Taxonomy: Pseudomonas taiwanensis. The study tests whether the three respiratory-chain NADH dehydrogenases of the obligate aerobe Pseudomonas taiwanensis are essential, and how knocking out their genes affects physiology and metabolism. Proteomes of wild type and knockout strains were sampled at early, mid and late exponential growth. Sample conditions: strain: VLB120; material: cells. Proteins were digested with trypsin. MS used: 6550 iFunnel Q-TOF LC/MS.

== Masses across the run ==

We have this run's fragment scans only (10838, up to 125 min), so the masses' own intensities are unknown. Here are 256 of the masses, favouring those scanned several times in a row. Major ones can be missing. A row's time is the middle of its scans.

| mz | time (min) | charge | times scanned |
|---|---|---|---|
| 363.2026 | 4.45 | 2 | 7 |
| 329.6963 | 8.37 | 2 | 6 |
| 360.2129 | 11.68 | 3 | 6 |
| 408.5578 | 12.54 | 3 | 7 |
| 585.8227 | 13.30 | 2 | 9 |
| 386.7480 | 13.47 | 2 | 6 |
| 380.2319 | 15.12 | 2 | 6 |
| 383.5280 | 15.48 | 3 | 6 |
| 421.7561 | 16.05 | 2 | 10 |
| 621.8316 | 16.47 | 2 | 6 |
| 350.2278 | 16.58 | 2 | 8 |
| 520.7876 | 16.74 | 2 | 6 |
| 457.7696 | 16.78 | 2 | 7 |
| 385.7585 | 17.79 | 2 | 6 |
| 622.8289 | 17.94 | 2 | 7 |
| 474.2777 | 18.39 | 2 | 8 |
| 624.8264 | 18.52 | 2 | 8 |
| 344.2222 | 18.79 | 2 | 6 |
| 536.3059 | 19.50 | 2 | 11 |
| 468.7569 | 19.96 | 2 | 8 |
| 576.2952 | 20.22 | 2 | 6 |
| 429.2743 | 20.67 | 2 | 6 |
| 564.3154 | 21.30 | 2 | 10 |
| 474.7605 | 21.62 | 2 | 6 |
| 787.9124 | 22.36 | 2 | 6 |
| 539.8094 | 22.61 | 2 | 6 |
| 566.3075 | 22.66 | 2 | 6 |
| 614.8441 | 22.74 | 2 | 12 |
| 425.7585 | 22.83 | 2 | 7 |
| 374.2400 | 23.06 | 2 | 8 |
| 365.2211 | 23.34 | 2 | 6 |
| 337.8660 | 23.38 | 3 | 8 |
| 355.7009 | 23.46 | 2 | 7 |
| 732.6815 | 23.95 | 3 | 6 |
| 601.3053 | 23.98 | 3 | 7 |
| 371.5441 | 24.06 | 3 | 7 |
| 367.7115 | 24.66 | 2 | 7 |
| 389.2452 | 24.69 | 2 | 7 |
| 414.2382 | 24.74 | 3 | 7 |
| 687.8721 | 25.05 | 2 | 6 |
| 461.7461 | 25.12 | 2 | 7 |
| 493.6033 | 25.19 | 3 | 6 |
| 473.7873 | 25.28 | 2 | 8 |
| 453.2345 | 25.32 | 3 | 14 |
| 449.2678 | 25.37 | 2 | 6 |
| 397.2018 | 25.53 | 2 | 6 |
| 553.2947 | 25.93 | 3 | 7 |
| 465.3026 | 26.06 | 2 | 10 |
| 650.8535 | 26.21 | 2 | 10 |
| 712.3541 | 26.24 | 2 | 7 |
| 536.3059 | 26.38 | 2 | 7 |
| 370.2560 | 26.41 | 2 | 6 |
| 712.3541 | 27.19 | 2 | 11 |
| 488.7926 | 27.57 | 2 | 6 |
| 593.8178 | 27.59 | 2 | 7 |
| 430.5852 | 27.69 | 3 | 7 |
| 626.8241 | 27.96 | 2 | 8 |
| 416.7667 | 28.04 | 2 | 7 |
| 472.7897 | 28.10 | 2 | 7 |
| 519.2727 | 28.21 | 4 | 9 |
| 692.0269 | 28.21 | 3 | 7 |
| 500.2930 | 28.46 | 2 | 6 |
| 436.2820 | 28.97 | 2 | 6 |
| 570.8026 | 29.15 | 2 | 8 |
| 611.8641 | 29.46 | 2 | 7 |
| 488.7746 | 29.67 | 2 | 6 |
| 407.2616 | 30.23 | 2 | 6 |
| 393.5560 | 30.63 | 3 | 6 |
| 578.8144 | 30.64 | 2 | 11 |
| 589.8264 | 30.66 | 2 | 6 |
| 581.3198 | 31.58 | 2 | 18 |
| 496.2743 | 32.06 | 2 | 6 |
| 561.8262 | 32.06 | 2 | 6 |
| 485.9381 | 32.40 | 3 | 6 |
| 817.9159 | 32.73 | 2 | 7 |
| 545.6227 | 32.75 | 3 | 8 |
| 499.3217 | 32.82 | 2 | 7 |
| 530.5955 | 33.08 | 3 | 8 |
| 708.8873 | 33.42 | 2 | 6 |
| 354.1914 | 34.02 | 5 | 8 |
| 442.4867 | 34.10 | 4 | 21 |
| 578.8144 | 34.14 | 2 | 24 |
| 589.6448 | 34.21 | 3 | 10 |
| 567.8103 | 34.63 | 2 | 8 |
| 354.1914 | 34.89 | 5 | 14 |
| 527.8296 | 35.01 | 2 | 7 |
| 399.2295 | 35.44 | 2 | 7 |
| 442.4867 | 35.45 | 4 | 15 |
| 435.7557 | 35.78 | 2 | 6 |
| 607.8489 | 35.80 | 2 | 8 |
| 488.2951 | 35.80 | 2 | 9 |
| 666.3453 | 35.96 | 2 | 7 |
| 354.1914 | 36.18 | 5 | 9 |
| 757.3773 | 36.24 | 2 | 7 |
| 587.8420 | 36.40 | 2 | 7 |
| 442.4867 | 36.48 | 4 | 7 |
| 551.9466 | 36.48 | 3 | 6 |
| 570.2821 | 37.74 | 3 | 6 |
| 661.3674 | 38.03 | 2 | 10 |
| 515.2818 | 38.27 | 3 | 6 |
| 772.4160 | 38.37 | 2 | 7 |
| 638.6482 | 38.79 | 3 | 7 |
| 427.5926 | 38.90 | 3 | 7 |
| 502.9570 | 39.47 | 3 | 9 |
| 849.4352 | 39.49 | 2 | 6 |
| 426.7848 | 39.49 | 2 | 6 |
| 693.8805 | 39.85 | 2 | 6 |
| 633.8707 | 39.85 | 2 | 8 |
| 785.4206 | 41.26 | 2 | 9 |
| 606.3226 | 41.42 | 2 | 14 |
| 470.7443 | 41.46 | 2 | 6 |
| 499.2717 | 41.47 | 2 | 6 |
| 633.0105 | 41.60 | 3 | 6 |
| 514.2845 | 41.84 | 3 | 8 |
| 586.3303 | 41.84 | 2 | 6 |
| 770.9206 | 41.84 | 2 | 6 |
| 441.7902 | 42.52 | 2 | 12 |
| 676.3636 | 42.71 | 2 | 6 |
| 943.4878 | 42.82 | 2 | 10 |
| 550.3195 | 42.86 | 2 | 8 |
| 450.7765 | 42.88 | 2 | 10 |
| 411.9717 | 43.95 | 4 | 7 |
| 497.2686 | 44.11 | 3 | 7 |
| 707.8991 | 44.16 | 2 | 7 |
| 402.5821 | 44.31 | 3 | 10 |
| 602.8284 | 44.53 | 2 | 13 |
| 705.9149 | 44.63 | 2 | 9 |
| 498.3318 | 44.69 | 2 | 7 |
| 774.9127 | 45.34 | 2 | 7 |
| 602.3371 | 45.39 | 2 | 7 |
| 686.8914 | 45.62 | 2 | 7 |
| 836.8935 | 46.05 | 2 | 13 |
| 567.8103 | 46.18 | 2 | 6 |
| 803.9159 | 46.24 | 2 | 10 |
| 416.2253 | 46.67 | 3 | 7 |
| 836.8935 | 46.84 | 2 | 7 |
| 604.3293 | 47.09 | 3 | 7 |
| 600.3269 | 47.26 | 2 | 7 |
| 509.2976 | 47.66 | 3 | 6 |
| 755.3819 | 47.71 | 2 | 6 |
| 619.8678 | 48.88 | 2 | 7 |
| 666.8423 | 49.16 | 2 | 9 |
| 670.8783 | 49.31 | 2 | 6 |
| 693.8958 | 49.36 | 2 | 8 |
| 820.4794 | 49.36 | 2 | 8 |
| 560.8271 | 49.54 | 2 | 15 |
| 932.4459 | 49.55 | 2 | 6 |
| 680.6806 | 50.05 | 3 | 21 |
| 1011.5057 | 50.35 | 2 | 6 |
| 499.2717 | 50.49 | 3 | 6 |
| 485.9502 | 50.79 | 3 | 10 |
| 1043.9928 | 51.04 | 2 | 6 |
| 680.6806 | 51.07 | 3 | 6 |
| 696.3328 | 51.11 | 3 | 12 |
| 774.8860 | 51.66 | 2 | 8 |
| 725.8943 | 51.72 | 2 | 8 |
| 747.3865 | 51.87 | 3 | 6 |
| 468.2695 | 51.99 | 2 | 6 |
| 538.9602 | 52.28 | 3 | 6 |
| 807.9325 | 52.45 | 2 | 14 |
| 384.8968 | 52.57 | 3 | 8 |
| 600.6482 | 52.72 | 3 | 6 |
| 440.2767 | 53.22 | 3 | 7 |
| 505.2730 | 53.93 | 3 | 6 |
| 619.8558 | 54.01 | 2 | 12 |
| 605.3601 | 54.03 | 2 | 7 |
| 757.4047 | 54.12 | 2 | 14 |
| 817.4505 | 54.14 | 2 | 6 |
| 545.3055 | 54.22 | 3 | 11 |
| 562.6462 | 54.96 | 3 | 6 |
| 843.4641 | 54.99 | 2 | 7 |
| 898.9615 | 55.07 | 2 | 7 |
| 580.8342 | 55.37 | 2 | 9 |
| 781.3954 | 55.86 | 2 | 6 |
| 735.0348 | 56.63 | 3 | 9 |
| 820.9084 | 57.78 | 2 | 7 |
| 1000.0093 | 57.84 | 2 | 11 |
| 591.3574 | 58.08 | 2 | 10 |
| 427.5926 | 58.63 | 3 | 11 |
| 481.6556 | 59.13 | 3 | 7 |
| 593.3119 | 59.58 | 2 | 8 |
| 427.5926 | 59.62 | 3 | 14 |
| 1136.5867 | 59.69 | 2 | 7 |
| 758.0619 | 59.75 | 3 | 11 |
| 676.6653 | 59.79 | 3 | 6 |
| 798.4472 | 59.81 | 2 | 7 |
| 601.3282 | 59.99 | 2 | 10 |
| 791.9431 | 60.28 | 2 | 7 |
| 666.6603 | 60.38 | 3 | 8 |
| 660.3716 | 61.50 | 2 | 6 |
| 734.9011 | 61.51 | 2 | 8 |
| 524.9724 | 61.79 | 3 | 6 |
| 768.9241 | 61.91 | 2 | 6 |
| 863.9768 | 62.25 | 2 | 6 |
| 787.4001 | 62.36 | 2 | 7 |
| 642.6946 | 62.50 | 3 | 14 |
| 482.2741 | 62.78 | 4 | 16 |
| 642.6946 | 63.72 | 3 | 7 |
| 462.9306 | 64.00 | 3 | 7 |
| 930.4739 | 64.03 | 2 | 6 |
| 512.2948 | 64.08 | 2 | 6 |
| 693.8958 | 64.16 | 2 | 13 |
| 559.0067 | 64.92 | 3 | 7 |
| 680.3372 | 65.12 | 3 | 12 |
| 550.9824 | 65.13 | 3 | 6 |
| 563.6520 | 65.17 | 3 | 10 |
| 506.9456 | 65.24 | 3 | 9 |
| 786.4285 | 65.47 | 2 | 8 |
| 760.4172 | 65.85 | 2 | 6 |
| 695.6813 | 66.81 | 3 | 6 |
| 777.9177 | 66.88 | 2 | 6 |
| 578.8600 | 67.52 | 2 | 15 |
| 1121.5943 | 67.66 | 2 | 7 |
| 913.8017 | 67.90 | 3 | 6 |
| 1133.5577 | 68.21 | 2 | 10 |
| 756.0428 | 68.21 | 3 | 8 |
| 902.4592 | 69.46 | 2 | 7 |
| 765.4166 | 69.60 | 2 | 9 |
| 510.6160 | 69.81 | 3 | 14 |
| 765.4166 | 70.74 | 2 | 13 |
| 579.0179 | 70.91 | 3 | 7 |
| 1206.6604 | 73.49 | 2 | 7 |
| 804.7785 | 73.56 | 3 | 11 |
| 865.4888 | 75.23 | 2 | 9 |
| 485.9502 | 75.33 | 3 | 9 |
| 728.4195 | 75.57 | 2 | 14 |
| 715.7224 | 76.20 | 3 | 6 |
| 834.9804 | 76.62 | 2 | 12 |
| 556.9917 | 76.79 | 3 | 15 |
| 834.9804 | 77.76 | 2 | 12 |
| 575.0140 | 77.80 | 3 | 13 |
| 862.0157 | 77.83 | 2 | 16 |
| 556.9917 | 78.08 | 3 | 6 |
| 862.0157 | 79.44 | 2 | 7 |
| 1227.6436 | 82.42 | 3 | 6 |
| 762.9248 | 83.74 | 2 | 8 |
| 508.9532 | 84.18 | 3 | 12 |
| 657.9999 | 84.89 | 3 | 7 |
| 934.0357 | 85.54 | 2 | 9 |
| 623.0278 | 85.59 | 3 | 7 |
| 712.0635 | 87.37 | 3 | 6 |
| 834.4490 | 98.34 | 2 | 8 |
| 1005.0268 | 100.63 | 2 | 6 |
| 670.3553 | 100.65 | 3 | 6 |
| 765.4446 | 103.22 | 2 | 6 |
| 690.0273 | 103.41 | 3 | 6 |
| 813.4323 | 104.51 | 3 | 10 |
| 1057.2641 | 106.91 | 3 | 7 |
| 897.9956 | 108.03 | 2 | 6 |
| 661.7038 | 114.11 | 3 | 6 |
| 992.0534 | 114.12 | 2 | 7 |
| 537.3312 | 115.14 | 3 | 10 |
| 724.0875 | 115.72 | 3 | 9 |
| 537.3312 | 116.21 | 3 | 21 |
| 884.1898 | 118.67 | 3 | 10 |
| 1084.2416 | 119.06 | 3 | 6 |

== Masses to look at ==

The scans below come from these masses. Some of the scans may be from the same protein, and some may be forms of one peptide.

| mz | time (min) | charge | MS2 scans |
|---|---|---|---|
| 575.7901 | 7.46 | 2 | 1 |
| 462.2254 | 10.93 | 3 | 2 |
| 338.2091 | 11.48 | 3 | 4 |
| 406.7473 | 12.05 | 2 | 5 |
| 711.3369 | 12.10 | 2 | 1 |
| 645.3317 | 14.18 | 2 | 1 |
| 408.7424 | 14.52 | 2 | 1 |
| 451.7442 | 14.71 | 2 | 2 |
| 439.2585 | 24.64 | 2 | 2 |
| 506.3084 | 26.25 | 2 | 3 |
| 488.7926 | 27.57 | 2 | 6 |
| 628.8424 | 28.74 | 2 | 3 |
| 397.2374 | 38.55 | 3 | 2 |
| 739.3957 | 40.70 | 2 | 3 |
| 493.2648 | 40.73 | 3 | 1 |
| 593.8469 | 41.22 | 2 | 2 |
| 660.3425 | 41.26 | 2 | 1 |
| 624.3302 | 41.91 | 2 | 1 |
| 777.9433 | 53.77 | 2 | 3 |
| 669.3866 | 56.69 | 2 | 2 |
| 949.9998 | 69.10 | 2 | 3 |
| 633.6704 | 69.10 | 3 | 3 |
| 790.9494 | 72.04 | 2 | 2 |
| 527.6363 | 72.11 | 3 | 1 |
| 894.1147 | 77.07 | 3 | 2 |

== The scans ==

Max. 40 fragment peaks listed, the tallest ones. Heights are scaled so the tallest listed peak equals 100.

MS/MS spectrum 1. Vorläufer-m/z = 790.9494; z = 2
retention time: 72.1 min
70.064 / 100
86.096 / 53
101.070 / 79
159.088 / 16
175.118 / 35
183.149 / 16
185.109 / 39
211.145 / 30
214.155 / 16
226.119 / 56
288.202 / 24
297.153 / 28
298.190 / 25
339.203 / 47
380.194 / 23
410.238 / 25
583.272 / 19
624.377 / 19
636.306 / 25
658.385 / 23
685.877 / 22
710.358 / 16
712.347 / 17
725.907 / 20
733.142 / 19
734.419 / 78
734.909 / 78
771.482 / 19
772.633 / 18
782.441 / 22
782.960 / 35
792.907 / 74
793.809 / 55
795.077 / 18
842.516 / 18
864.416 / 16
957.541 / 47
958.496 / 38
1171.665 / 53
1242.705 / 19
Peak assignments:
175.118,y(1)
288.202,y(2)
658.385,y(5)
771.482,y(6)
842.516,y(7)
957.541,y(8)
1171.665,y(10)
1242.705,y(11)
685.877,y(12)^2
734.419,y(13)^2
211.145,b(2)
339.203,b(3)
410.238,b(4)
624.377,b(6)
725.907,y(13)-17^2
183.149,a(2)
782.441,precursor-17^2
226.119,PQ internal
297.153,PQA internal
70.064,P immonium
86.096,L/I immonium
101.070,Q immonium
Best match: IPQATLDALLEQLR (prob. 99%)

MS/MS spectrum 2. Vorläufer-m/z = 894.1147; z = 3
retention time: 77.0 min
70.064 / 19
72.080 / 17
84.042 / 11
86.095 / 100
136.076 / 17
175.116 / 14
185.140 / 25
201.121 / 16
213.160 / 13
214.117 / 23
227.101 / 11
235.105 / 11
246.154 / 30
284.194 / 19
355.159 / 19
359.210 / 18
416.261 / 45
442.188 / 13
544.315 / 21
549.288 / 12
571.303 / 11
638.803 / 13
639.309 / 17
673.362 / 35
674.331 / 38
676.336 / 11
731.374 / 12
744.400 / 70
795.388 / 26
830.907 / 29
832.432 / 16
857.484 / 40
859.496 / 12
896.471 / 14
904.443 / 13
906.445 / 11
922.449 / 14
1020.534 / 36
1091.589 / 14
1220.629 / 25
Peak assignments:
175.116,y(1)
246.154,y(2)
416.261,y(4)
544.315,y(5)
673.362,y(6)
744.400,y(7)
857.484,y(8)
1020.534,y(9)
1091.589,y(10)
1220.629,y(11)
213.160,b(2)
284.194,b(3)
571.303,b(6)
922.449,b(9)
904.443,b(9)-18
227.101,PE internal
235.105,AY internal
355.159,PEQ internal
70.064,P immonium
72.080,V immonium
86.095,L/I immonium
136.076,Y immonium
Best match: VLATADYTSPEQAIEAYLAEQGIAR (prob. 99%)

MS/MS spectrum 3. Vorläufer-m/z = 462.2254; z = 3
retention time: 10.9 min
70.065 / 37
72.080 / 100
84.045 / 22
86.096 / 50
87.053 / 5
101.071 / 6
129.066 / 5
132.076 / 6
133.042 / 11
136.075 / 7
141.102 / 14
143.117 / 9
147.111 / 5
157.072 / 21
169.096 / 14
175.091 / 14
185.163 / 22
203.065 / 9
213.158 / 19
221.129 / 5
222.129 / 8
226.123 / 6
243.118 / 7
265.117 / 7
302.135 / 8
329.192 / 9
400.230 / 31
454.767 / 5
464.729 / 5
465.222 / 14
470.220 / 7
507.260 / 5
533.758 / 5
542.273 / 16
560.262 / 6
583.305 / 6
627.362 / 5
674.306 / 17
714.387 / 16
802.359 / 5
Peak assignments:
400.230,y(3)
560.262,y(4)
674.306,y(5)
802.359,y(6)
542.273,y(9)^2
203.065,b(2)
302.135,b(3)
470.220,b(5)
583.305,b(6)
533.758,y(9)-17^2
141.102,PA-28 internal
169.096,PA internal
70.065,P immonium
72.080,V immonium
84.045,Q-17 immonium
86.096,L/I immonium
101.071,Q immonium
133.042,C(cam) immonium
Best match: SDVPALQNC[+57.0215]PQR (prob. 99%)

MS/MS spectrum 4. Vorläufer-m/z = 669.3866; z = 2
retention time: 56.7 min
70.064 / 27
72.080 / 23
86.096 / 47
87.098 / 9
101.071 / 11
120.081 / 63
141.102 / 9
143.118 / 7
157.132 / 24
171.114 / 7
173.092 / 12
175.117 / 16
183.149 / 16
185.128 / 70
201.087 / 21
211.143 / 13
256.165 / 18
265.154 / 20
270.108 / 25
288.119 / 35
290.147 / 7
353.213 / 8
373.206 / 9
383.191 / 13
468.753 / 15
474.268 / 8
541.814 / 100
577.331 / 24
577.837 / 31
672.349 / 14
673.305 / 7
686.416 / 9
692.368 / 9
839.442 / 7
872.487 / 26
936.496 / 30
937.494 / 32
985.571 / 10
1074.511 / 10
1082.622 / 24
Peak assignments:
175.117,y(1)
290.147,y(2)
474.268,y(4)
686.416,y(6)
872.487,y(8)
985.571,y(9)
1082.622,y(10)
541.814,y(10)^2
577.331,y(11)^2
185.128,b(2)
256.165,b(3)
353.213,b(4)
157.132,a(2)
143.118,LG-28 internal
171.114,LG internal
183.149,PL-28 internal
211.143,PL internal
70.064,P immonium
72.080,V immonium
86.096,L/I immonium
87.098,L/I immonium iso1
577.837,y(11)^2 iso1
Best match: ALAPLGEVIALDR (prob. 99%)

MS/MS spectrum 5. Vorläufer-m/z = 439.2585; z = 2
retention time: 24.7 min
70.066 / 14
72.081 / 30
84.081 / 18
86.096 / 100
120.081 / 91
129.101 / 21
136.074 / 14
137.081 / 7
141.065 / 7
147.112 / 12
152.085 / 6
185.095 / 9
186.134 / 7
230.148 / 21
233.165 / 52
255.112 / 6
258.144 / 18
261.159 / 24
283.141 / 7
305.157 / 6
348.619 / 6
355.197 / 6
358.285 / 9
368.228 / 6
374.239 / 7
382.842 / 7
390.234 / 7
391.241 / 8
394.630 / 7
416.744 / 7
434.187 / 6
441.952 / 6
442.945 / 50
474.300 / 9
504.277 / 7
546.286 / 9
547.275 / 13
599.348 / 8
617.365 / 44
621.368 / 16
Peak assignments:
147.112,y(1)
390.234,y(4)
504.277,y(5)
617.365,y(6)
261.159,b(2)
374.239,b(3)
129.101,y(1)-18
599.348,y(6)-18
233.165,a(2)
72.081,V immonium
84.081,K-17 immonium
86.096,L/I immonium
120.081,F immonium
Best match: FLLNSVGK (prob. 98%)

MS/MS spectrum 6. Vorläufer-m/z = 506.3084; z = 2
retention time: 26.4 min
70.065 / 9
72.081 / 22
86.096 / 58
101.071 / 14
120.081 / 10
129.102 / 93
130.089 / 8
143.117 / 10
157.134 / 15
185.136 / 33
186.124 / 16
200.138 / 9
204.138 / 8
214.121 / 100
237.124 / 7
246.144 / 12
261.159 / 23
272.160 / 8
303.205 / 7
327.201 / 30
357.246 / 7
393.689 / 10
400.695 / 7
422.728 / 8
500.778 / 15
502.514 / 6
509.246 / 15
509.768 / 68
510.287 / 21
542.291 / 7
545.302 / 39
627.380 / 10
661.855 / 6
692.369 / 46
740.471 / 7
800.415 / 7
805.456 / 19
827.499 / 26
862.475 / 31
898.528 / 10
Peak assignments:
357.246,y(3)
627.380,y(6)
740.471,y(7)
827.499,y(8)
898.528,y(9)
272.160,b(3)
129.102,y(1)-18
157.134,a(2)
70.065,P immonium
86.096,L/I immonium
101.071,Q immonium
Best match: IASLQAAIPK (prob. 99%)

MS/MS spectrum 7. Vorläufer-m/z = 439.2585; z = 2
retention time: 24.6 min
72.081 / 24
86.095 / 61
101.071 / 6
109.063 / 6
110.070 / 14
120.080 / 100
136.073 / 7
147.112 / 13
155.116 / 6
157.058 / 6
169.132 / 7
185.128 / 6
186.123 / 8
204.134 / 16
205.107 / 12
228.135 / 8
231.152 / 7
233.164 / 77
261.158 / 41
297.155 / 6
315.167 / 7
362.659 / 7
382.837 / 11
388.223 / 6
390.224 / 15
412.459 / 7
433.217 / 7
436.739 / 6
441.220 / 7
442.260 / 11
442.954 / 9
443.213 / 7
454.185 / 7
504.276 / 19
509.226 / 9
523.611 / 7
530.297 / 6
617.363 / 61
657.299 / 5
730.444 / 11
Same precursor as scan 5 and at about the same time. The peaks in common include that scan's b(2), y(1), y(5) and y(6).
Peak assignments:
147.112,y(1)
204.134,y(2)
504.276,y(5)
617.363,y(6)
730.444,y(7)
261.158,b(2)
186.123,y(2)-18
233.164,a(2)
228.135,LN internal
297.155,LNS-18 internal
315.167,LNS internal
72.081,V immonium
86.095,L/I immonium
120.080,F immonium
Best match: FLLNSVGK (prob. 95%)

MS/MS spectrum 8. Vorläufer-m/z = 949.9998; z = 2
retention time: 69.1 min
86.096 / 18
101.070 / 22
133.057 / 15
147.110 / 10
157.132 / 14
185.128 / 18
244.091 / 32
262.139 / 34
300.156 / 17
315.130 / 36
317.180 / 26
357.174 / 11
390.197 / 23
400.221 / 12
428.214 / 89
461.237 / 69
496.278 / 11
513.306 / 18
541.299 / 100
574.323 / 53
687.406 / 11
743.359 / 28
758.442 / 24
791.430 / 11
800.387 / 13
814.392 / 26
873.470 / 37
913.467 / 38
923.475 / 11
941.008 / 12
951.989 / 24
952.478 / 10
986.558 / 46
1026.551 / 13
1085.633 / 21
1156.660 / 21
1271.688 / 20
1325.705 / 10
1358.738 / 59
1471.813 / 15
Peak assignments:
262.139,y(2)
390.197,y(3)
461.237,y(4)
574.323,y(5)
687.406,y(6)
758.442,y(7)
873.470,y(8)
986.558,y(9)
1085.633,y(10)
1156.660,y(11)
1271.688,y(12)
1358.738,y(13)
1471.813,y(14)
185.128,b(2)
300.156,b(3)
428.214,b(4)
541.299,b(5)
743.359,b(7)
814.392,b(8)
913.467,b(9)
1026.551,b(10)
1325.705,b(13)
791.430,y(15)-18^2
157.132,a(2)
400.221,a(4)
513.306,a(5)
941.008,precursor-18^2
244.091,DQ internal
315.130,ADQ internal
86.096,L/I immonium
101.070,Q immonium
Best match: IADQISDAVLDAIIAQDK (prob. 99%)

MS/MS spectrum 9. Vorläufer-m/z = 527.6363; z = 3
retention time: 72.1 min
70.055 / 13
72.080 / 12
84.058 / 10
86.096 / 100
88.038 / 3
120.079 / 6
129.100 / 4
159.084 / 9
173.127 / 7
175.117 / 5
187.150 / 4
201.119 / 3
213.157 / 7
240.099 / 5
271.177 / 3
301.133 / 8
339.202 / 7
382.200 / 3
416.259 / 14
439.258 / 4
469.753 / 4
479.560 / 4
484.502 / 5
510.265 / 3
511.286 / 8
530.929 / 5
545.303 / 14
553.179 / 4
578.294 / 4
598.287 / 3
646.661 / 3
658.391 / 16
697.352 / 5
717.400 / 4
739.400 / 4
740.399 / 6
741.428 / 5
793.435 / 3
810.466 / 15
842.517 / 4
The same neutral mass as scan 1, in a different charge state and at about the same time. Shared peaks include scan 1's b(3), y(1), y(5) and y(7).
Peak assignments:
175.117,y(1)
416.259,y(3)
545.303,y(4)
658.391,y(5)
842.517,y(7)
339.202,b(3)
511.286,b(5)
739.400,b(7)
271.177,y(2)-17
86.096,L/I immonium
88.038,D immonium
Best match: IPQATLDALLEQLR (prob. 99%)

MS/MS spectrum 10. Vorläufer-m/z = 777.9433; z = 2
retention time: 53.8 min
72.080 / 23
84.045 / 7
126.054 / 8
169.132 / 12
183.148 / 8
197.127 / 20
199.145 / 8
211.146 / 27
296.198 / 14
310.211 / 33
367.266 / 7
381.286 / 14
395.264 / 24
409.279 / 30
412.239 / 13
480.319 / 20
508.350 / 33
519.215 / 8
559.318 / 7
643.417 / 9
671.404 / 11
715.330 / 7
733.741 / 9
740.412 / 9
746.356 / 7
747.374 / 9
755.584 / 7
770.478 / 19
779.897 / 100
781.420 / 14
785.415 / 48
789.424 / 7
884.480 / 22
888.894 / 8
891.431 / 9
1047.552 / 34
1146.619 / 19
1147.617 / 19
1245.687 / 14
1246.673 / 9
Peak assignments:
559.318,y(5)
785.415,y(7)
884.480,y(8)
1047.552,y(9)
1146.619,y(10)
1245.687,y(11)
211.146,b(2)
310.211,b(3)
409.279,b(4)
508.350,b(5)
671.404,b(6)
770.478,b(7)
183.148,a(2)
381.286,a(4)
643.417,a(6)
169.132,PV-28 internal
197.127,PV internal
199.145,VV internal
296.198,PVV internal
395.264,PVVV internal
72.080,V immonium
84.045,E-18 immonium
1147.617,y(10) iso1
Best match: LPVVVYVPEGVEVR (prob. 99%)

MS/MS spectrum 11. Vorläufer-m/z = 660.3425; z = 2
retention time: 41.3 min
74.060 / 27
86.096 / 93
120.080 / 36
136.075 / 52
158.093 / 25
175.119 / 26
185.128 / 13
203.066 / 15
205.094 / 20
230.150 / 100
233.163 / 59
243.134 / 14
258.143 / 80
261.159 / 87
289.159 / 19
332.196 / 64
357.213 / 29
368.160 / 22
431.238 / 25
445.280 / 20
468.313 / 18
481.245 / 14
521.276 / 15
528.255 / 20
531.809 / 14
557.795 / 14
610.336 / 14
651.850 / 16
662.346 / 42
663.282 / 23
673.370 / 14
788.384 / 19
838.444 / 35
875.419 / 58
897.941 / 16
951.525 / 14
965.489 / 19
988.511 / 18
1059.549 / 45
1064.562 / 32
Peak assignments:
175.119,y(1)
289.159,y(2)
431.238,y(4)
673.370,y(6)
788.384,y(7)
875.419,y(8)
988.511,y(9)
1059.549,y(10)
261.159,b(2)
332.196,b(3)
445.280,b(4)
158.093,y(1)-17
521.276,y(10)-18^2
233.163,a(2)
651.850,precursor-17^2
185.128,AL internal
203.066,SD internal
243.134,EL internal
86.096,L/I immonium
120.080,F immonium
Best match: LFALSDELAANR (prob. 90%)

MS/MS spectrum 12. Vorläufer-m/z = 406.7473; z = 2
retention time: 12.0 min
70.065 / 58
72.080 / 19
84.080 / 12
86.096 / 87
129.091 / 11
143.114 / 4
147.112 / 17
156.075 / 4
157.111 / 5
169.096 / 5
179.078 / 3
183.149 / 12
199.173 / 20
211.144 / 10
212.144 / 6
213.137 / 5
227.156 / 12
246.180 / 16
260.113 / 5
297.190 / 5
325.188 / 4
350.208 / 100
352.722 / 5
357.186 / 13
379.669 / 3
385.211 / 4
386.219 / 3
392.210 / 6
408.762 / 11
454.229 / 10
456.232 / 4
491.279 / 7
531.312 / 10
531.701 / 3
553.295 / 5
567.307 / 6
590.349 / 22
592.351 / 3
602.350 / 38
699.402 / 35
Peak assignments:
147.112,y(1)
246.180,y(2)
531.312,y(5)
602.350,y(6)
699.402,y(7)
350.208,y(7)^2
211.144,b(2)
567.307,b(6)
183.149,a(2)
169.096,PA internal
325.188,PAGV internal
454.229,PAGVE internal
553.295,PAGVEV internal
70.065,P immonium
72.080,V immonium
84.080,K-17 immonium
86.096,L/I immonium
Best match: LPAGVEVK (prob. 99%)

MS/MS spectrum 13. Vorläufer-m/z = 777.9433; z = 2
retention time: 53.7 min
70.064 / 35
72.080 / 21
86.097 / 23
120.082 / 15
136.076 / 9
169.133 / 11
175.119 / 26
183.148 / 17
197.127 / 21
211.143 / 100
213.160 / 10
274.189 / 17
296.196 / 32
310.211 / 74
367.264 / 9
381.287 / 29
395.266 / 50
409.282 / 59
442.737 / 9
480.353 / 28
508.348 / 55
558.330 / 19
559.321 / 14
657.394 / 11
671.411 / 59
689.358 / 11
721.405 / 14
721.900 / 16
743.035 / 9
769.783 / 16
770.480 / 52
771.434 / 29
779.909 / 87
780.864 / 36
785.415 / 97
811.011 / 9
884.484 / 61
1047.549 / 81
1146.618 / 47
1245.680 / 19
The same precursor as scan 10 and at about the same time. Recurring here: scan 10's b(6), b(7), y(5), y(7), y(8), y(9), y(10) and y(11).
Peak assignments:
175.119,y(1)
274.189,y(2)
559.321,y(5)
785.415,y(7)
884.484,y(8)
1047.549,y(9)
1146.618,y(10)
1245.680,y(11)
721.405,y(13)^2
211.143,b(2)
310.211,b(3)
409.282,b(4)
508.348,b(5)
671.411,b(6)
770.480,b(7)
183.148,a(2)
381.287,a(4)
480.353,a(5)
169.133,PV-28 internal
197.127,PV internal
296.196,PVV internal
395.266,PVVV internal
558.330,PVVVY internal
657.394,PVVVYV internal
70.064,P immonium
72.080,V immonium
86.097,L/I immonium
136.076,Y immonium
721.900,y(13)^2 iso1
Best match: LPVVVYVPEGVEVR (prob. 99%)

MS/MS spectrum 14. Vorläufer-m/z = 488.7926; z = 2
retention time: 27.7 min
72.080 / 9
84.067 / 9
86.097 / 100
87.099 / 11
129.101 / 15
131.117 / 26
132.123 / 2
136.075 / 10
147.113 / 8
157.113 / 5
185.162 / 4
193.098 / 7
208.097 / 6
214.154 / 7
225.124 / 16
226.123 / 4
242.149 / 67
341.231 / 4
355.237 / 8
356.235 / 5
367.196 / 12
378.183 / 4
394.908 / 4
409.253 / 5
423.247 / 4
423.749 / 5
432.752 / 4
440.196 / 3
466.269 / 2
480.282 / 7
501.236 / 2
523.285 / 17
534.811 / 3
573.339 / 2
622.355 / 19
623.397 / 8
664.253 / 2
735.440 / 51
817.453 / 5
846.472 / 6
Peak assignments:
147.113,y(1)
367.196,y(3)
466.269,y(4)
523.285,y(5)
622.355,y(6)
735.440,y(7)
242.149,b(2)
355.237,b(3)
129.101,y(1)-18
846.472,y(8)-17
225.124,b(2)-17
214.154,a(2)
480.282,precursor-17^2
72.080,V immonium
86.097,L/I immonium
136.075,Y immonium
87.099,L/I immonium iso1
Best match: LQLVGVGYK (prob. 99%)

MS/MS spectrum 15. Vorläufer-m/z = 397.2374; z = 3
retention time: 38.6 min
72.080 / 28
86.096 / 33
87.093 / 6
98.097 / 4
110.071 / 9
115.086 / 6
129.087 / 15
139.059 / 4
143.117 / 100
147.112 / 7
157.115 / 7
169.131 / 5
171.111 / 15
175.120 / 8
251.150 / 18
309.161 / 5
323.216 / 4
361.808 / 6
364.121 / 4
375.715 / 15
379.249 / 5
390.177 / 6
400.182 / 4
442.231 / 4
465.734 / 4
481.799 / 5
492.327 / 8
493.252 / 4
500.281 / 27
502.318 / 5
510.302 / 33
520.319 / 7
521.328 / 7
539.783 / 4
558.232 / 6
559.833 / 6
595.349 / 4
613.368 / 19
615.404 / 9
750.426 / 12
Peak assignments:
175.120,y(1)
500.281,y(4)
613.368,y(5)
750.426,y(6)
375.715,y(6)^2
481.799,y(8)^2
510.302,y(9)^2
559.833,y(10)^2
171.111,b(2)
595.349,y(5)-18
143.117,a(2)
251.150,LH internal
72.080,V immonium
86.096,L/I immonium
110.071,H immonium
Best match: AVGVLHLPLDR (prob. 99%)

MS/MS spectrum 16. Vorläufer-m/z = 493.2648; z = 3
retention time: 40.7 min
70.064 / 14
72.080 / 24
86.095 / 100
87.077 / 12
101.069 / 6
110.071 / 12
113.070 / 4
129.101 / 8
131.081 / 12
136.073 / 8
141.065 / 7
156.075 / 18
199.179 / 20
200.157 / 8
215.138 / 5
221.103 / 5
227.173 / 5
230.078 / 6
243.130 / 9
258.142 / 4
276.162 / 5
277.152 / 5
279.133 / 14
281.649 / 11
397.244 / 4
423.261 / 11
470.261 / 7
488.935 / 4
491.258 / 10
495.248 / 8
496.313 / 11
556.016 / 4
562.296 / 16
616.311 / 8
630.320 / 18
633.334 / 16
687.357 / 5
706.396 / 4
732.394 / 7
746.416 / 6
Peak assignments:
276.162,y(2)
491.258,y(4)
562.296,y(5)
281.649,y(5)^2
746.416,y(7)
243.130,b(2)
470.261,b(4)
732.394,b(6)
616.311,y(6)-17
215.138,a(2)
277.152,LY internal
72.080,V immonium
86.095,L/I immonium
136.073,Y immonium
Best match: LENLYVLAASQTR (prob. 90%)

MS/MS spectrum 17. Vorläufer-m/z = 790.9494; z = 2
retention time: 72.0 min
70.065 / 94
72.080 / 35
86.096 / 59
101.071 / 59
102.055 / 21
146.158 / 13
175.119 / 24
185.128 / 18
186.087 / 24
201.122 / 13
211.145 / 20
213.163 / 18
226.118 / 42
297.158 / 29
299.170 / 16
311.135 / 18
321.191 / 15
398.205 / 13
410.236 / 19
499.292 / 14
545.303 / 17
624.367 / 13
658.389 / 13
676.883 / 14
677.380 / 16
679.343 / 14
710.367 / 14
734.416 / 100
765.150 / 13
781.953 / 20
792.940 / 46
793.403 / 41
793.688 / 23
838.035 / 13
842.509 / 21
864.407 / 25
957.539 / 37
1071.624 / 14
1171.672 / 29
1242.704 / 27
Same precursor as scan 1 and at about the same time. Recurring here: that scan's b(6), y(1), y(5), y(7), y(8), y(10), y(11) and y(13)^2.
Peak assignments:
175.119,y(1)
545.303,y(4)
658.389,y(5)
842.509,y(7)
957.539,y(8)
1171.672,y(10)
1242.704,y(11)
734.416,y(13)^2
211.145,b(2)
410.236,b(4)
624.367,b(6)
676.883,y(12)-18^2
677.380,y(12)-17^2
321.191,b(3)-18
793.403,b(8)-17
781.953,precursor-18^2
185.128,AL internal
226.118,PQ internal
297.158,PQA internal
398.205,PQAT internal
70.065,P immonium
86.096,L/I immonium
101.071,Q immonium
102.055,E immonium
Best match: IPQATLDALLEQLR (prob. 99%)

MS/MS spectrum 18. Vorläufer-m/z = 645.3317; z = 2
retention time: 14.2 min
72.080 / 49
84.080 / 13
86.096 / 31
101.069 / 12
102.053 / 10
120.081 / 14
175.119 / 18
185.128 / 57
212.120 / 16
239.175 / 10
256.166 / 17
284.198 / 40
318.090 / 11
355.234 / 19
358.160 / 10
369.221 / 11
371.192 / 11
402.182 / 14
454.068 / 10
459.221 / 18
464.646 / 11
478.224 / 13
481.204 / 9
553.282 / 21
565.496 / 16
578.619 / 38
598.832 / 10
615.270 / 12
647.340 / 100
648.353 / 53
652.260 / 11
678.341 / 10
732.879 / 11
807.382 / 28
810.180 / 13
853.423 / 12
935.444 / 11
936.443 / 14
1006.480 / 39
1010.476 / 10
Peak assignments:
175.119,y(1)
478.224,y(4)
678.341,y(6)
807.382,y(7)
935.444,y(8)
1006.480,y(9)
553.282,y(10)^2
185.128,b(2)
284.198,b(3)
355.234,b(4)
459.221,y(8)-18^2
72.080,V immonium
86.096,L/I immonium
Best match: LAVAQESLDTSR (prob. 99%)

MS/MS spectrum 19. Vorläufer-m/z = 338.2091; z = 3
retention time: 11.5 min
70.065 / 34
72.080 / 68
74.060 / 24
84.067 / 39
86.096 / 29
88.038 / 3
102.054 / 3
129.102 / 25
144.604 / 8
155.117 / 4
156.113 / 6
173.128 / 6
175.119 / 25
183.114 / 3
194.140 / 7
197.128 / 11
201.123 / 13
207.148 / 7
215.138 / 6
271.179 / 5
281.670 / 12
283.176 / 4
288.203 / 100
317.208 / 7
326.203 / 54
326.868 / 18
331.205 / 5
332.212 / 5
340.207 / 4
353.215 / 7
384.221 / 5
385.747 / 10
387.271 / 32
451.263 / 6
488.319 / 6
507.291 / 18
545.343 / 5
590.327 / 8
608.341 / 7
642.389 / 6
Peak assignments:
175.119,y(1)
288.203,y(2)
144.604,y(2)^2
387.271,y(3)
194.140,y(3)^2
488.319,y(4)
545.343,y(5)
642.389,y(6)
385.747,y(7)^2
271.179,y(2)-17
353.215,b(3)-18
507.291,b(5)-18
608.341,b(6)-18
102.054,a(1)
215.138,a(2)
173.128,TV-28 internal
183.114,TV-18 internal
201.123,TV internal
283.176,KPG internal
384.221,KPGT internal
70.065,P immonium
72.080,V immonium
74.060,T immonium
86.096,L/I immonium
Best match: ELKPGTVLR (prob. 99%)

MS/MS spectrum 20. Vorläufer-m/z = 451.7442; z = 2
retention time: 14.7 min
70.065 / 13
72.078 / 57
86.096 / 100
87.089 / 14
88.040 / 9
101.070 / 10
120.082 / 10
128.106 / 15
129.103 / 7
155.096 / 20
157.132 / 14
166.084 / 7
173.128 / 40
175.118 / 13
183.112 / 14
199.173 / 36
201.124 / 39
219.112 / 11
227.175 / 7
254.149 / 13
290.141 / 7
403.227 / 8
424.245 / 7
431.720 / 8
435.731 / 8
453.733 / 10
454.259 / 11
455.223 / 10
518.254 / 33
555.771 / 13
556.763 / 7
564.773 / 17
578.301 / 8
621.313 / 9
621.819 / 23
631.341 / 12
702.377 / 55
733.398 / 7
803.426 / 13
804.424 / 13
Peak assignments:
175.118,y(1)
290.141,y(2)
403.227,y(3)
518.254,y(4)
631.341,y(5)
702.377,y(6)
803.426,y(7)
201.124,b(2)
183.112,b(2)-18
254.149,b(3)-18
173.128,a(2)
72.078,V immonium
86.096,L/I immonium
88.040,D immonium
804.424,y(7) iso1
Best match: VTAIDLDR (prob. 90%)

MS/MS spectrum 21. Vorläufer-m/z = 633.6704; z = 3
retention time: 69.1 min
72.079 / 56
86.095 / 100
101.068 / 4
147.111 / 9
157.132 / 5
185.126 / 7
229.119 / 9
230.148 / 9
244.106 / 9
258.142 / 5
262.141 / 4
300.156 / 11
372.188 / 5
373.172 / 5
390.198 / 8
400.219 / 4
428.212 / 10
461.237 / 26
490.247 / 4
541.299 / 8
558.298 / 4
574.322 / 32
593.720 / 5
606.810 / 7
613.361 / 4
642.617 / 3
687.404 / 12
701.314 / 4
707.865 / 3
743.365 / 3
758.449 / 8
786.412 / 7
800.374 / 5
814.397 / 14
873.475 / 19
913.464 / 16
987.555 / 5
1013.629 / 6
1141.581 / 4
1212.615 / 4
The same neutral mass as scan 8, in a different charge state and at about the same time. The peaks in common include scan 8's b(9), y(2), y(3), y(4), y(5), y(6), y(7) and y(8).
Peak assignments:
147.111,y(1)
262.141,y(2)
390.198,y(3)
461.237,y(4)
574.322,y(5)
687.404,y(6)
758.449,y(7)
873.475,y(8)
185.126,b(2)
300.156,b(3)
428.212,b(4)
541.299,b(5)
743.365,b(7)
814.397,b(8)
913.464,b(9)
1141.581,b(11)
1212.615,b(12)
372.188,y(3)-18
373.172,y(3)-17
157.132,a(2)
400.219,a(4)
229.119,LD internal
72.079,V immonium
86.095,L/I immonium
Best match: IADQISDAVLDAIIAQDK (prob. 99%)

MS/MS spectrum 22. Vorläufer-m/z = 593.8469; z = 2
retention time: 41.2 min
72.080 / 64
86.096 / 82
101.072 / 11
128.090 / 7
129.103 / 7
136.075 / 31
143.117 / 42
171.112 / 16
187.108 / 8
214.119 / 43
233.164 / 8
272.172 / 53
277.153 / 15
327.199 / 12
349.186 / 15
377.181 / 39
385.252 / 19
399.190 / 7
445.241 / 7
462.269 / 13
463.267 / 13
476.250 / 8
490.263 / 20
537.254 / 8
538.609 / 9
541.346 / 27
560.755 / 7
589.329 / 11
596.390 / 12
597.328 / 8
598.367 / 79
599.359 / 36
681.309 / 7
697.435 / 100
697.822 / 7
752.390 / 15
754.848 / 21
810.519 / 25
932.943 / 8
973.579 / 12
Peak assignments:
272.172,y(2)
385.252,y(3)
541.346,y(5)
598.367,y(6)
697.435,y(7)
810.519,y(8)
973.579,y(9)
214.119,b(3)
377.181,b(4)
490.263,b(5)
589.329,b(6)
349.186,a(4)
462.269,a(5)
277.153,YI internal
72.080,V immonium
86.096,L/I immonium
136.075,Y immonium
Best match: GGVYIVGGVIPR (prob. 99%)

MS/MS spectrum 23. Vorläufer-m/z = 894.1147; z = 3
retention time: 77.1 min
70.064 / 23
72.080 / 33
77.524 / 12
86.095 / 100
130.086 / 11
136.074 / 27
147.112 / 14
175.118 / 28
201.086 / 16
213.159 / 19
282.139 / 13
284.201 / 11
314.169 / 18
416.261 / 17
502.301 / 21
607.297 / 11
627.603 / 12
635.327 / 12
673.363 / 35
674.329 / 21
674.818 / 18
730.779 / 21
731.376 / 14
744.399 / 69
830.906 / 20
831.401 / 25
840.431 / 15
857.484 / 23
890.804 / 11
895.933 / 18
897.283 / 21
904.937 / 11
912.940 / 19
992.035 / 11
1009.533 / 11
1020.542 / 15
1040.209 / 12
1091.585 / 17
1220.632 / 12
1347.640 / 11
The same precursor as scan 2 and at about the same time. Shared peaks include scan 2's y(1), y(4), y(6), y(7), y(8), y(9), y(10) and y(11).
Peak assignments:
175.118,y(1)
416.261,y(4)
673.363,y(6)
744.399,y(7)
857.484,y(8)
1020.542,y(9)
1091.585,y(10)
1220.632,y(11)
213.159,b(2)
1347.640,b(13)
201.086,EA internal
314.169,AIE internal
70.064,P immonium
72.080,V immonium
86.095,L/I immonium
136.074,Y immonium
Best match: VLATADYTSPEQAIEAYLAEQGIAR (prob. 90%)

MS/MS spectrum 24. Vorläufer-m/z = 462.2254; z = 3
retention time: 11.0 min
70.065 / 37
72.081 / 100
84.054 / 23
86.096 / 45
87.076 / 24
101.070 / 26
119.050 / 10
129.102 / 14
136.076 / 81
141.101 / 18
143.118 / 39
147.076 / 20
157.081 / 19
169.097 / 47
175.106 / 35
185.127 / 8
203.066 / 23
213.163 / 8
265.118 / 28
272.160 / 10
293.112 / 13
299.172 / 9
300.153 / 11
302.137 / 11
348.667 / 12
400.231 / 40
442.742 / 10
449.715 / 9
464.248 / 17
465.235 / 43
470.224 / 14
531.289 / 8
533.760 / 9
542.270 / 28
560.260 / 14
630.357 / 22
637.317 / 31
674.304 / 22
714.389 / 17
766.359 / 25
Same precursor as scan 3 and at about the same time. Recurring here: scan 3's b(2), b(3), b(5), y(3), y(4), y(5) and y(9)^2.
Peak assignments:
400.231,y(3)
560.260,y(4)
674.304,y(5)
542.270,y(9)^2
203.066,b(2)
302.137,b(3)
470.224,b(5)
449.715,y(7)-17^2
533.760,y(9)-17^2
70.065,P immonium
72.081,V immonium
86.096,L/I immonium
101.070,Q immonium
Best match: SDVPALQNC[+57.0215]PQR (prob. 99%)

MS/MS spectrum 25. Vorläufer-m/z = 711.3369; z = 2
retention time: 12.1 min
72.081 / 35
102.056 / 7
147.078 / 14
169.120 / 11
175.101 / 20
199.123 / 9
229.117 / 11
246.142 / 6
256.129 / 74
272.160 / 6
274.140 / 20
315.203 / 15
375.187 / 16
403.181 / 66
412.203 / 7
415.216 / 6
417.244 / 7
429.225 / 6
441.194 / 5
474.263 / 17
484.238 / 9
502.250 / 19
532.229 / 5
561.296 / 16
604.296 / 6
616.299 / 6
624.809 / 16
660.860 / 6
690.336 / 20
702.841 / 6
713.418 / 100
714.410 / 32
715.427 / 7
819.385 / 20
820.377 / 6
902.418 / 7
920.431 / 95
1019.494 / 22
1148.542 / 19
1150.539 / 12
Peak assignments:
417.244,y(3)
474.263,y(4)
561.296,y(5)
690.336,y(6)
819.385,y(7)
920.431,y(8)
1019.494,y(9)
1148.542,y(10)
274.140,b(3)
403.181,b(4)
502.250,b(5)
902.418,y(8)-18
256.129,b(3)-18
484.238,b(5)-18
147.078,a(2)
246.142,a(3)
375.187,a(4)
229.117,VE internal
415.216,SVEV internal
72.081,V immonium
102.056,E immonium
Best match: SSVEVTEESGELR (prob. 99%)

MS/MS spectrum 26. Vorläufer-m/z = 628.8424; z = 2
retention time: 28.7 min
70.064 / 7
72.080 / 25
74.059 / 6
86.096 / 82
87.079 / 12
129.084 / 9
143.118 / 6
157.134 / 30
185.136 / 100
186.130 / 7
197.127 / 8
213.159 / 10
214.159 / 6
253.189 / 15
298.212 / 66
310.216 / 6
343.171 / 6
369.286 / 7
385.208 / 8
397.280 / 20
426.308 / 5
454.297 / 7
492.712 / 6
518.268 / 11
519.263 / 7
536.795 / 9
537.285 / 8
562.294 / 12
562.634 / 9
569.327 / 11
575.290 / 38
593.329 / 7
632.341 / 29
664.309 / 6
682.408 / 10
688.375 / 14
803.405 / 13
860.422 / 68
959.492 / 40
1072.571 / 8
Peak assignments:
518.268,y(5)
575.290,y(6)
688.375,y(7)
803.405,y(8)
860.422,y(9)
959.492,y(10)
1072.571,y(11)
536.795,y(11)^2
593.329,y(12)^2
298.212,b(3)
397.280,b(4)
454.297,b(5)
569.327,b(6)
682.408,b(7)
343.171,y(3)-17
157.134,a(2)
369.286,a(4)
426.308,a(5)
213.159,LV internal
385.208,LVGD internal
72.080,V immonium
74.059,T immonium
86.096,L/I immonium
Best match: ALLVGDIGGTNAR (prob. 90%)

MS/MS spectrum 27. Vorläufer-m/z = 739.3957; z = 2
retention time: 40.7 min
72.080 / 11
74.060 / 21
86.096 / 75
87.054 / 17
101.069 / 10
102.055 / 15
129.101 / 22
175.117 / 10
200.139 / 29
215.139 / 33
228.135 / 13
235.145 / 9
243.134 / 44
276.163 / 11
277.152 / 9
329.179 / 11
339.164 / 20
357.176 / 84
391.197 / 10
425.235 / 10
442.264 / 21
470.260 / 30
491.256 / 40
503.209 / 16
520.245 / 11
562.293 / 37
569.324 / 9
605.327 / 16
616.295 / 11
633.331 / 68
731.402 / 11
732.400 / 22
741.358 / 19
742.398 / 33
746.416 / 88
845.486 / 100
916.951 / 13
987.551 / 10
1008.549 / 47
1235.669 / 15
Same neutral mass as scan 16, in a different charge state and at about the same time. Shared peaks include that scan's b(2), b(4), b(6), y(2), y(4), y(5) and y(7).
Peak assignments:
175.117,y(1)
276.163,y(2)
491.256,y(4)
562.293,y(5)
746.416,y(7)
1008.549,y(9)
1235.669,y(11)
243.134,b(2)
357.176,b(3)
470.260,b(4)
633.331,b(5)
732.400,b(6)
845.486,b(7)
987.551,b(9)
339.164,b(3)-18
616.295,b(5)-17
215.139,a(2)
329.179,a(3)
442.264,a(4)
605.327,a(5)
200.139,NL-28 internal
228.135,NL internal
277.152,LY internal
391.197,NLY internal
72.080,V immonium
74.060,T immonium
86.096,L/I immonium
87.054,N immonium
101.069,Q immonium
102.055,E immonium
Best match: LENLYVLAASQTR (prob. 99%)

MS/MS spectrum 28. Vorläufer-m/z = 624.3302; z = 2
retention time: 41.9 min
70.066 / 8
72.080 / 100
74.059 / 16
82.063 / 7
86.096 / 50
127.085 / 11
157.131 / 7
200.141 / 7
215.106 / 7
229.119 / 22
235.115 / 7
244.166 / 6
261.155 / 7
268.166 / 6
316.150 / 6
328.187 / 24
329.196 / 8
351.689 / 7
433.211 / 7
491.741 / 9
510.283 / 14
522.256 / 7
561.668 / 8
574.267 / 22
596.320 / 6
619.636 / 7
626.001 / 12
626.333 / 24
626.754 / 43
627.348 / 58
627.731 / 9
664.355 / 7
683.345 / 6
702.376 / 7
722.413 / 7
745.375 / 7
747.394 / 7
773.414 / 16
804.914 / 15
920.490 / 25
Peak assignments:
261.155,y(3)
702.376,y(7)
351.689,y(7)^2
773.414,y(8)
920.490,y(9)
510.283,y(10)^2
229.119,b(2)
328.187,b(3)
745.375,b(7)
72.080,V immonium
86.096,L/I immonium
Best match: IDVFAQALEGGK (prob. 50%); else LDVFAQALEGGK (prob. 50%)

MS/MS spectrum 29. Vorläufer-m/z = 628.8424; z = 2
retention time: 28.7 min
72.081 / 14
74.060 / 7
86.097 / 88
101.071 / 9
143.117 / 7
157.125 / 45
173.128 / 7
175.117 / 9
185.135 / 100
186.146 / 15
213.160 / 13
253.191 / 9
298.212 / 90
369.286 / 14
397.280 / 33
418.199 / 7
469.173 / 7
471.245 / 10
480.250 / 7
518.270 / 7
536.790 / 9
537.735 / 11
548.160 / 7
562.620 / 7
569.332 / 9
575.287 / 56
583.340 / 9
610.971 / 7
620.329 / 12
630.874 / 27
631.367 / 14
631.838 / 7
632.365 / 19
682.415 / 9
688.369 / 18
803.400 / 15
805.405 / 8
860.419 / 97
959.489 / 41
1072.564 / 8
Same precursor as scan 26 and at about the same time. Recurring here: scan 26's y(5), y(6), y(7), y(8), y(9), y(10), y(11) and y(11)^2.
Peak assignments:
175.117,y(1)
518.270,y(5)
575.287,y(6)
688.369,y(7)
803.400,y(8)
860.419,y(9)
959.489,y(10)
480.250,y(10)^2
1072.564,y(11)
536.790,y(11)^2
298.212,b(3)
397.280,b(4)
569.332,b(6)
682.415,b(7)
471.245,y(10)-18^2
369.286,a(4)
620.329,precursor-17^2
213.160,LV internal
72.081,V immonium
74.060,T immonium
86.097,L/I immonium
Best match: ALLVGDIGGTNAR (prob. 90%)

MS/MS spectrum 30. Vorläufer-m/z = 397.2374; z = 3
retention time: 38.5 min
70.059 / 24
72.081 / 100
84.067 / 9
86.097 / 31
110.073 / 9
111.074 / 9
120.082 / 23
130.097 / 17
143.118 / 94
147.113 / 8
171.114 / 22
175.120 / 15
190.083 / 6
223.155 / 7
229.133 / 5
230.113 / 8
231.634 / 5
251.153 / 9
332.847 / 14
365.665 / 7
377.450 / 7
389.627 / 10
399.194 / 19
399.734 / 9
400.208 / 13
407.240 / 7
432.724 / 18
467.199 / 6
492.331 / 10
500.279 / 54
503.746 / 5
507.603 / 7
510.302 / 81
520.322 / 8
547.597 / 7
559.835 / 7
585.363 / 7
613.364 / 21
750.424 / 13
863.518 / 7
Same precursor as scan 15 and at about the same time. Recurring here: that scan's b(2), y(1), y(4), y(5), y(6), y(9)^2 and y(10)^2.
Peak assignments:
175.120,y(1)
500.279,y(4)
613.364,y(5)
750.424,y(6)
863.518,y(7)
510.302,y(9)^2
559.835,y(10)^2
171.114,b(2)
143.118,a(2)
407.240,GVLH internal
72.081,V immonium
86.097,L/I immonium
110.073,H immonium
Best match: AVGVLHLPLDR (prob. 99%)

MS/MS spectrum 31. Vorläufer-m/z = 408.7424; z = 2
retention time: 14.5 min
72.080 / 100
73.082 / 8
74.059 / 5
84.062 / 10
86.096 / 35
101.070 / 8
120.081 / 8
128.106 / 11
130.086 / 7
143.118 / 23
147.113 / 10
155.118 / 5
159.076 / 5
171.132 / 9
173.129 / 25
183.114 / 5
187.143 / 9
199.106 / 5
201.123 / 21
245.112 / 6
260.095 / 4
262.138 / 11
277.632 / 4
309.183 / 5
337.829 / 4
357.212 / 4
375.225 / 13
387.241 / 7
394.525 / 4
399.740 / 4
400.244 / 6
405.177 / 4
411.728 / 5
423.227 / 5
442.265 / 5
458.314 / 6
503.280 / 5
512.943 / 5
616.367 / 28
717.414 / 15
Peak assignments:
147.113,y(1)
262.138,y(2)
375.225,y(3)
503.280,y(4)
616.367,y(5)
717.414,y(6)
201.123,b(2)
442.265,b(4)
130.086,y(1)-17
245.112,y(2)-17
357.212,y(3)-18
183.114,b(2)-18
173.129,a(2)
399.740,precursor-18^2
72.080,V immonium
74.059,T immonium
86.096,L/I immonium
101.070,Q immonium
73.082,V immonium iso1
Best match: VTLQLDK (prob. 99%)

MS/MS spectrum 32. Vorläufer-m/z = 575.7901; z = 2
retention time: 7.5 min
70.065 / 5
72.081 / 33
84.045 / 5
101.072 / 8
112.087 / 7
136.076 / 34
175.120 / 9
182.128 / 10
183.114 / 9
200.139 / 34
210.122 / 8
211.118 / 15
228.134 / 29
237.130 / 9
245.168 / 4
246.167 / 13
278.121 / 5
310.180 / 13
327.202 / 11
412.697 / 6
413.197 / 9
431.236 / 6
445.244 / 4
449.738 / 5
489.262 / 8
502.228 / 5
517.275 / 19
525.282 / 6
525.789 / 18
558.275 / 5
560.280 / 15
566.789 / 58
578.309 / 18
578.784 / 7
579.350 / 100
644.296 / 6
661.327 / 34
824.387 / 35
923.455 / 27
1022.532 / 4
Peak assignments:
175.120,y(1)
431.236,y(4)
560.280,y(5)
661.327,y(6)
824.387,y(7)
412.697,y(7)^2
923.455,y(8)
1022.532,y(9)
228.134,b(2)
327.202,b(3)
644.296,y(6)-17
210.122,b(2)-18
310.180,b(3)-17
101.072,a(1)
200.139,a(2)
566.789,precursor-18^2
72.081,V immonium
84.045,E-18 immonium
112.087,R-17 immonium
136.076,Y immonium
Best match: QVVYTENAAR (prob. 99%)

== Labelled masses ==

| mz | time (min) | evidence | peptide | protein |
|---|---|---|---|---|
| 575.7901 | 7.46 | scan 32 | QVVYTENAAR | efp |
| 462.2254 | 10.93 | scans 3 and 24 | SDVPALQNC[+57.0215]PQR | rpsL |
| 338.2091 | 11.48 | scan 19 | ELKPGTVLR | efp |
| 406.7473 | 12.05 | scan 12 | LPAGVEVK | rplF |
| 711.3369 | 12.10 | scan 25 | SSVEVTEESGELR | rplF |
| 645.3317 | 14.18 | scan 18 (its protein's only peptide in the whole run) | LAVAQESLDTSR | LysM peptidoglycan-binding domain-containing protein (A0ABR6VCZ7) (rests on one peptide) |
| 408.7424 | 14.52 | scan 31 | VTLQLDK | mlaD |
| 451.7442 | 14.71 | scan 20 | VTAIDLDR | mlaD |
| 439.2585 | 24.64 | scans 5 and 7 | FLLNSVGK | mlaD |
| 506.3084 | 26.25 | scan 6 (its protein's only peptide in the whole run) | IASLQAAIPK | M48 family metallopeptidase (A0A7L9GH23) (rests on one peptide) |
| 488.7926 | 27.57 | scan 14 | LQLVGVGYK | rplF |
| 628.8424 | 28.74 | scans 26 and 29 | ALLVGDIGGTNAR | glk |
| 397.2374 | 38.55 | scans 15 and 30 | AVGVLHLPLDR | Alpha-2-macroglobulin (A0A7L9GJF0) |
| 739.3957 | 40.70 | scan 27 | LENLYVLAASQTR | minD |
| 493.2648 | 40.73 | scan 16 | LENLYVLAASQTR | minD |
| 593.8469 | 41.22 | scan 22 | GGVYIVGGVIPR | glk |
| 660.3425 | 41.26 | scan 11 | LFALSDELAANR | Alpha-2-macroglobulin (A0A7L9GJF0) |
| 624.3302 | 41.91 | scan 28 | IDVFAQALEGGK (I or L uncertain) | Alpha-2-macroglobulin (A0A7L9GJF0) |
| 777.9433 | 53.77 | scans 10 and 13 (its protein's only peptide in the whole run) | LPVVVYVPEGVEVR | eco (rests on one peptide) |
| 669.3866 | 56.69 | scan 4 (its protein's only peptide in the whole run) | ALAPLGEVIALDR | rfbD (rests on one peptide) |
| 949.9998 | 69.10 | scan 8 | IADQISDAVLDAIIAQDK | metK |
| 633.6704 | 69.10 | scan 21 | IADQISDAVLDAIIAQDK | metK |
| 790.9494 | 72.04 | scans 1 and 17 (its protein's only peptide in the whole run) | IPQATLDALLEQLR | nfsB (rests on one peptide) |
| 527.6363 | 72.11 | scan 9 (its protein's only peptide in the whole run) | IPQATLDALLEQLR | nfsB (rests on one peptide) |
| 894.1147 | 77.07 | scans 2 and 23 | VLATADYTSPEQAIEAYLAEQGIAR | glk |

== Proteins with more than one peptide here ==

- Scans 2, 22, 23, 26 and 29: 3 peptides of Glucokinase (glk, A0ABR6V5D3). These scans cover residues 3-15, 29-53 and 256-267 of its 319 residues.
- Scans 5, 7, 20 and 31: 3 peptides of Outer membrane lipid asymmetry maintenance protein MlaD (mlaD, A0ABR6V4W5). These scans cover residues 68-75, 82-88 and 145-152 of its 161 residues.
- Scans 11, 15, 28 and 30: 3 peptides of Alpha-2-macroglobulin (ICN73_03610, A0A7L9GJF0). These scans cover residues 296-307, 824-834 and 1386-1397 of its 1633 residues.
- Scans 12, 14 and 25: 3 peptides of Large ribosomal subunit protein uL6 (rplF, A0ABR6VE57). These scans cover residues 11-18, 39-51 and 87-95 of its 177 residues.
- Scans 19 and 32: 2 peptides of Elongation factor P (efp, A0ABR6V7D8). These scans cover residues 6-14 and 134-143 of its 189 residues.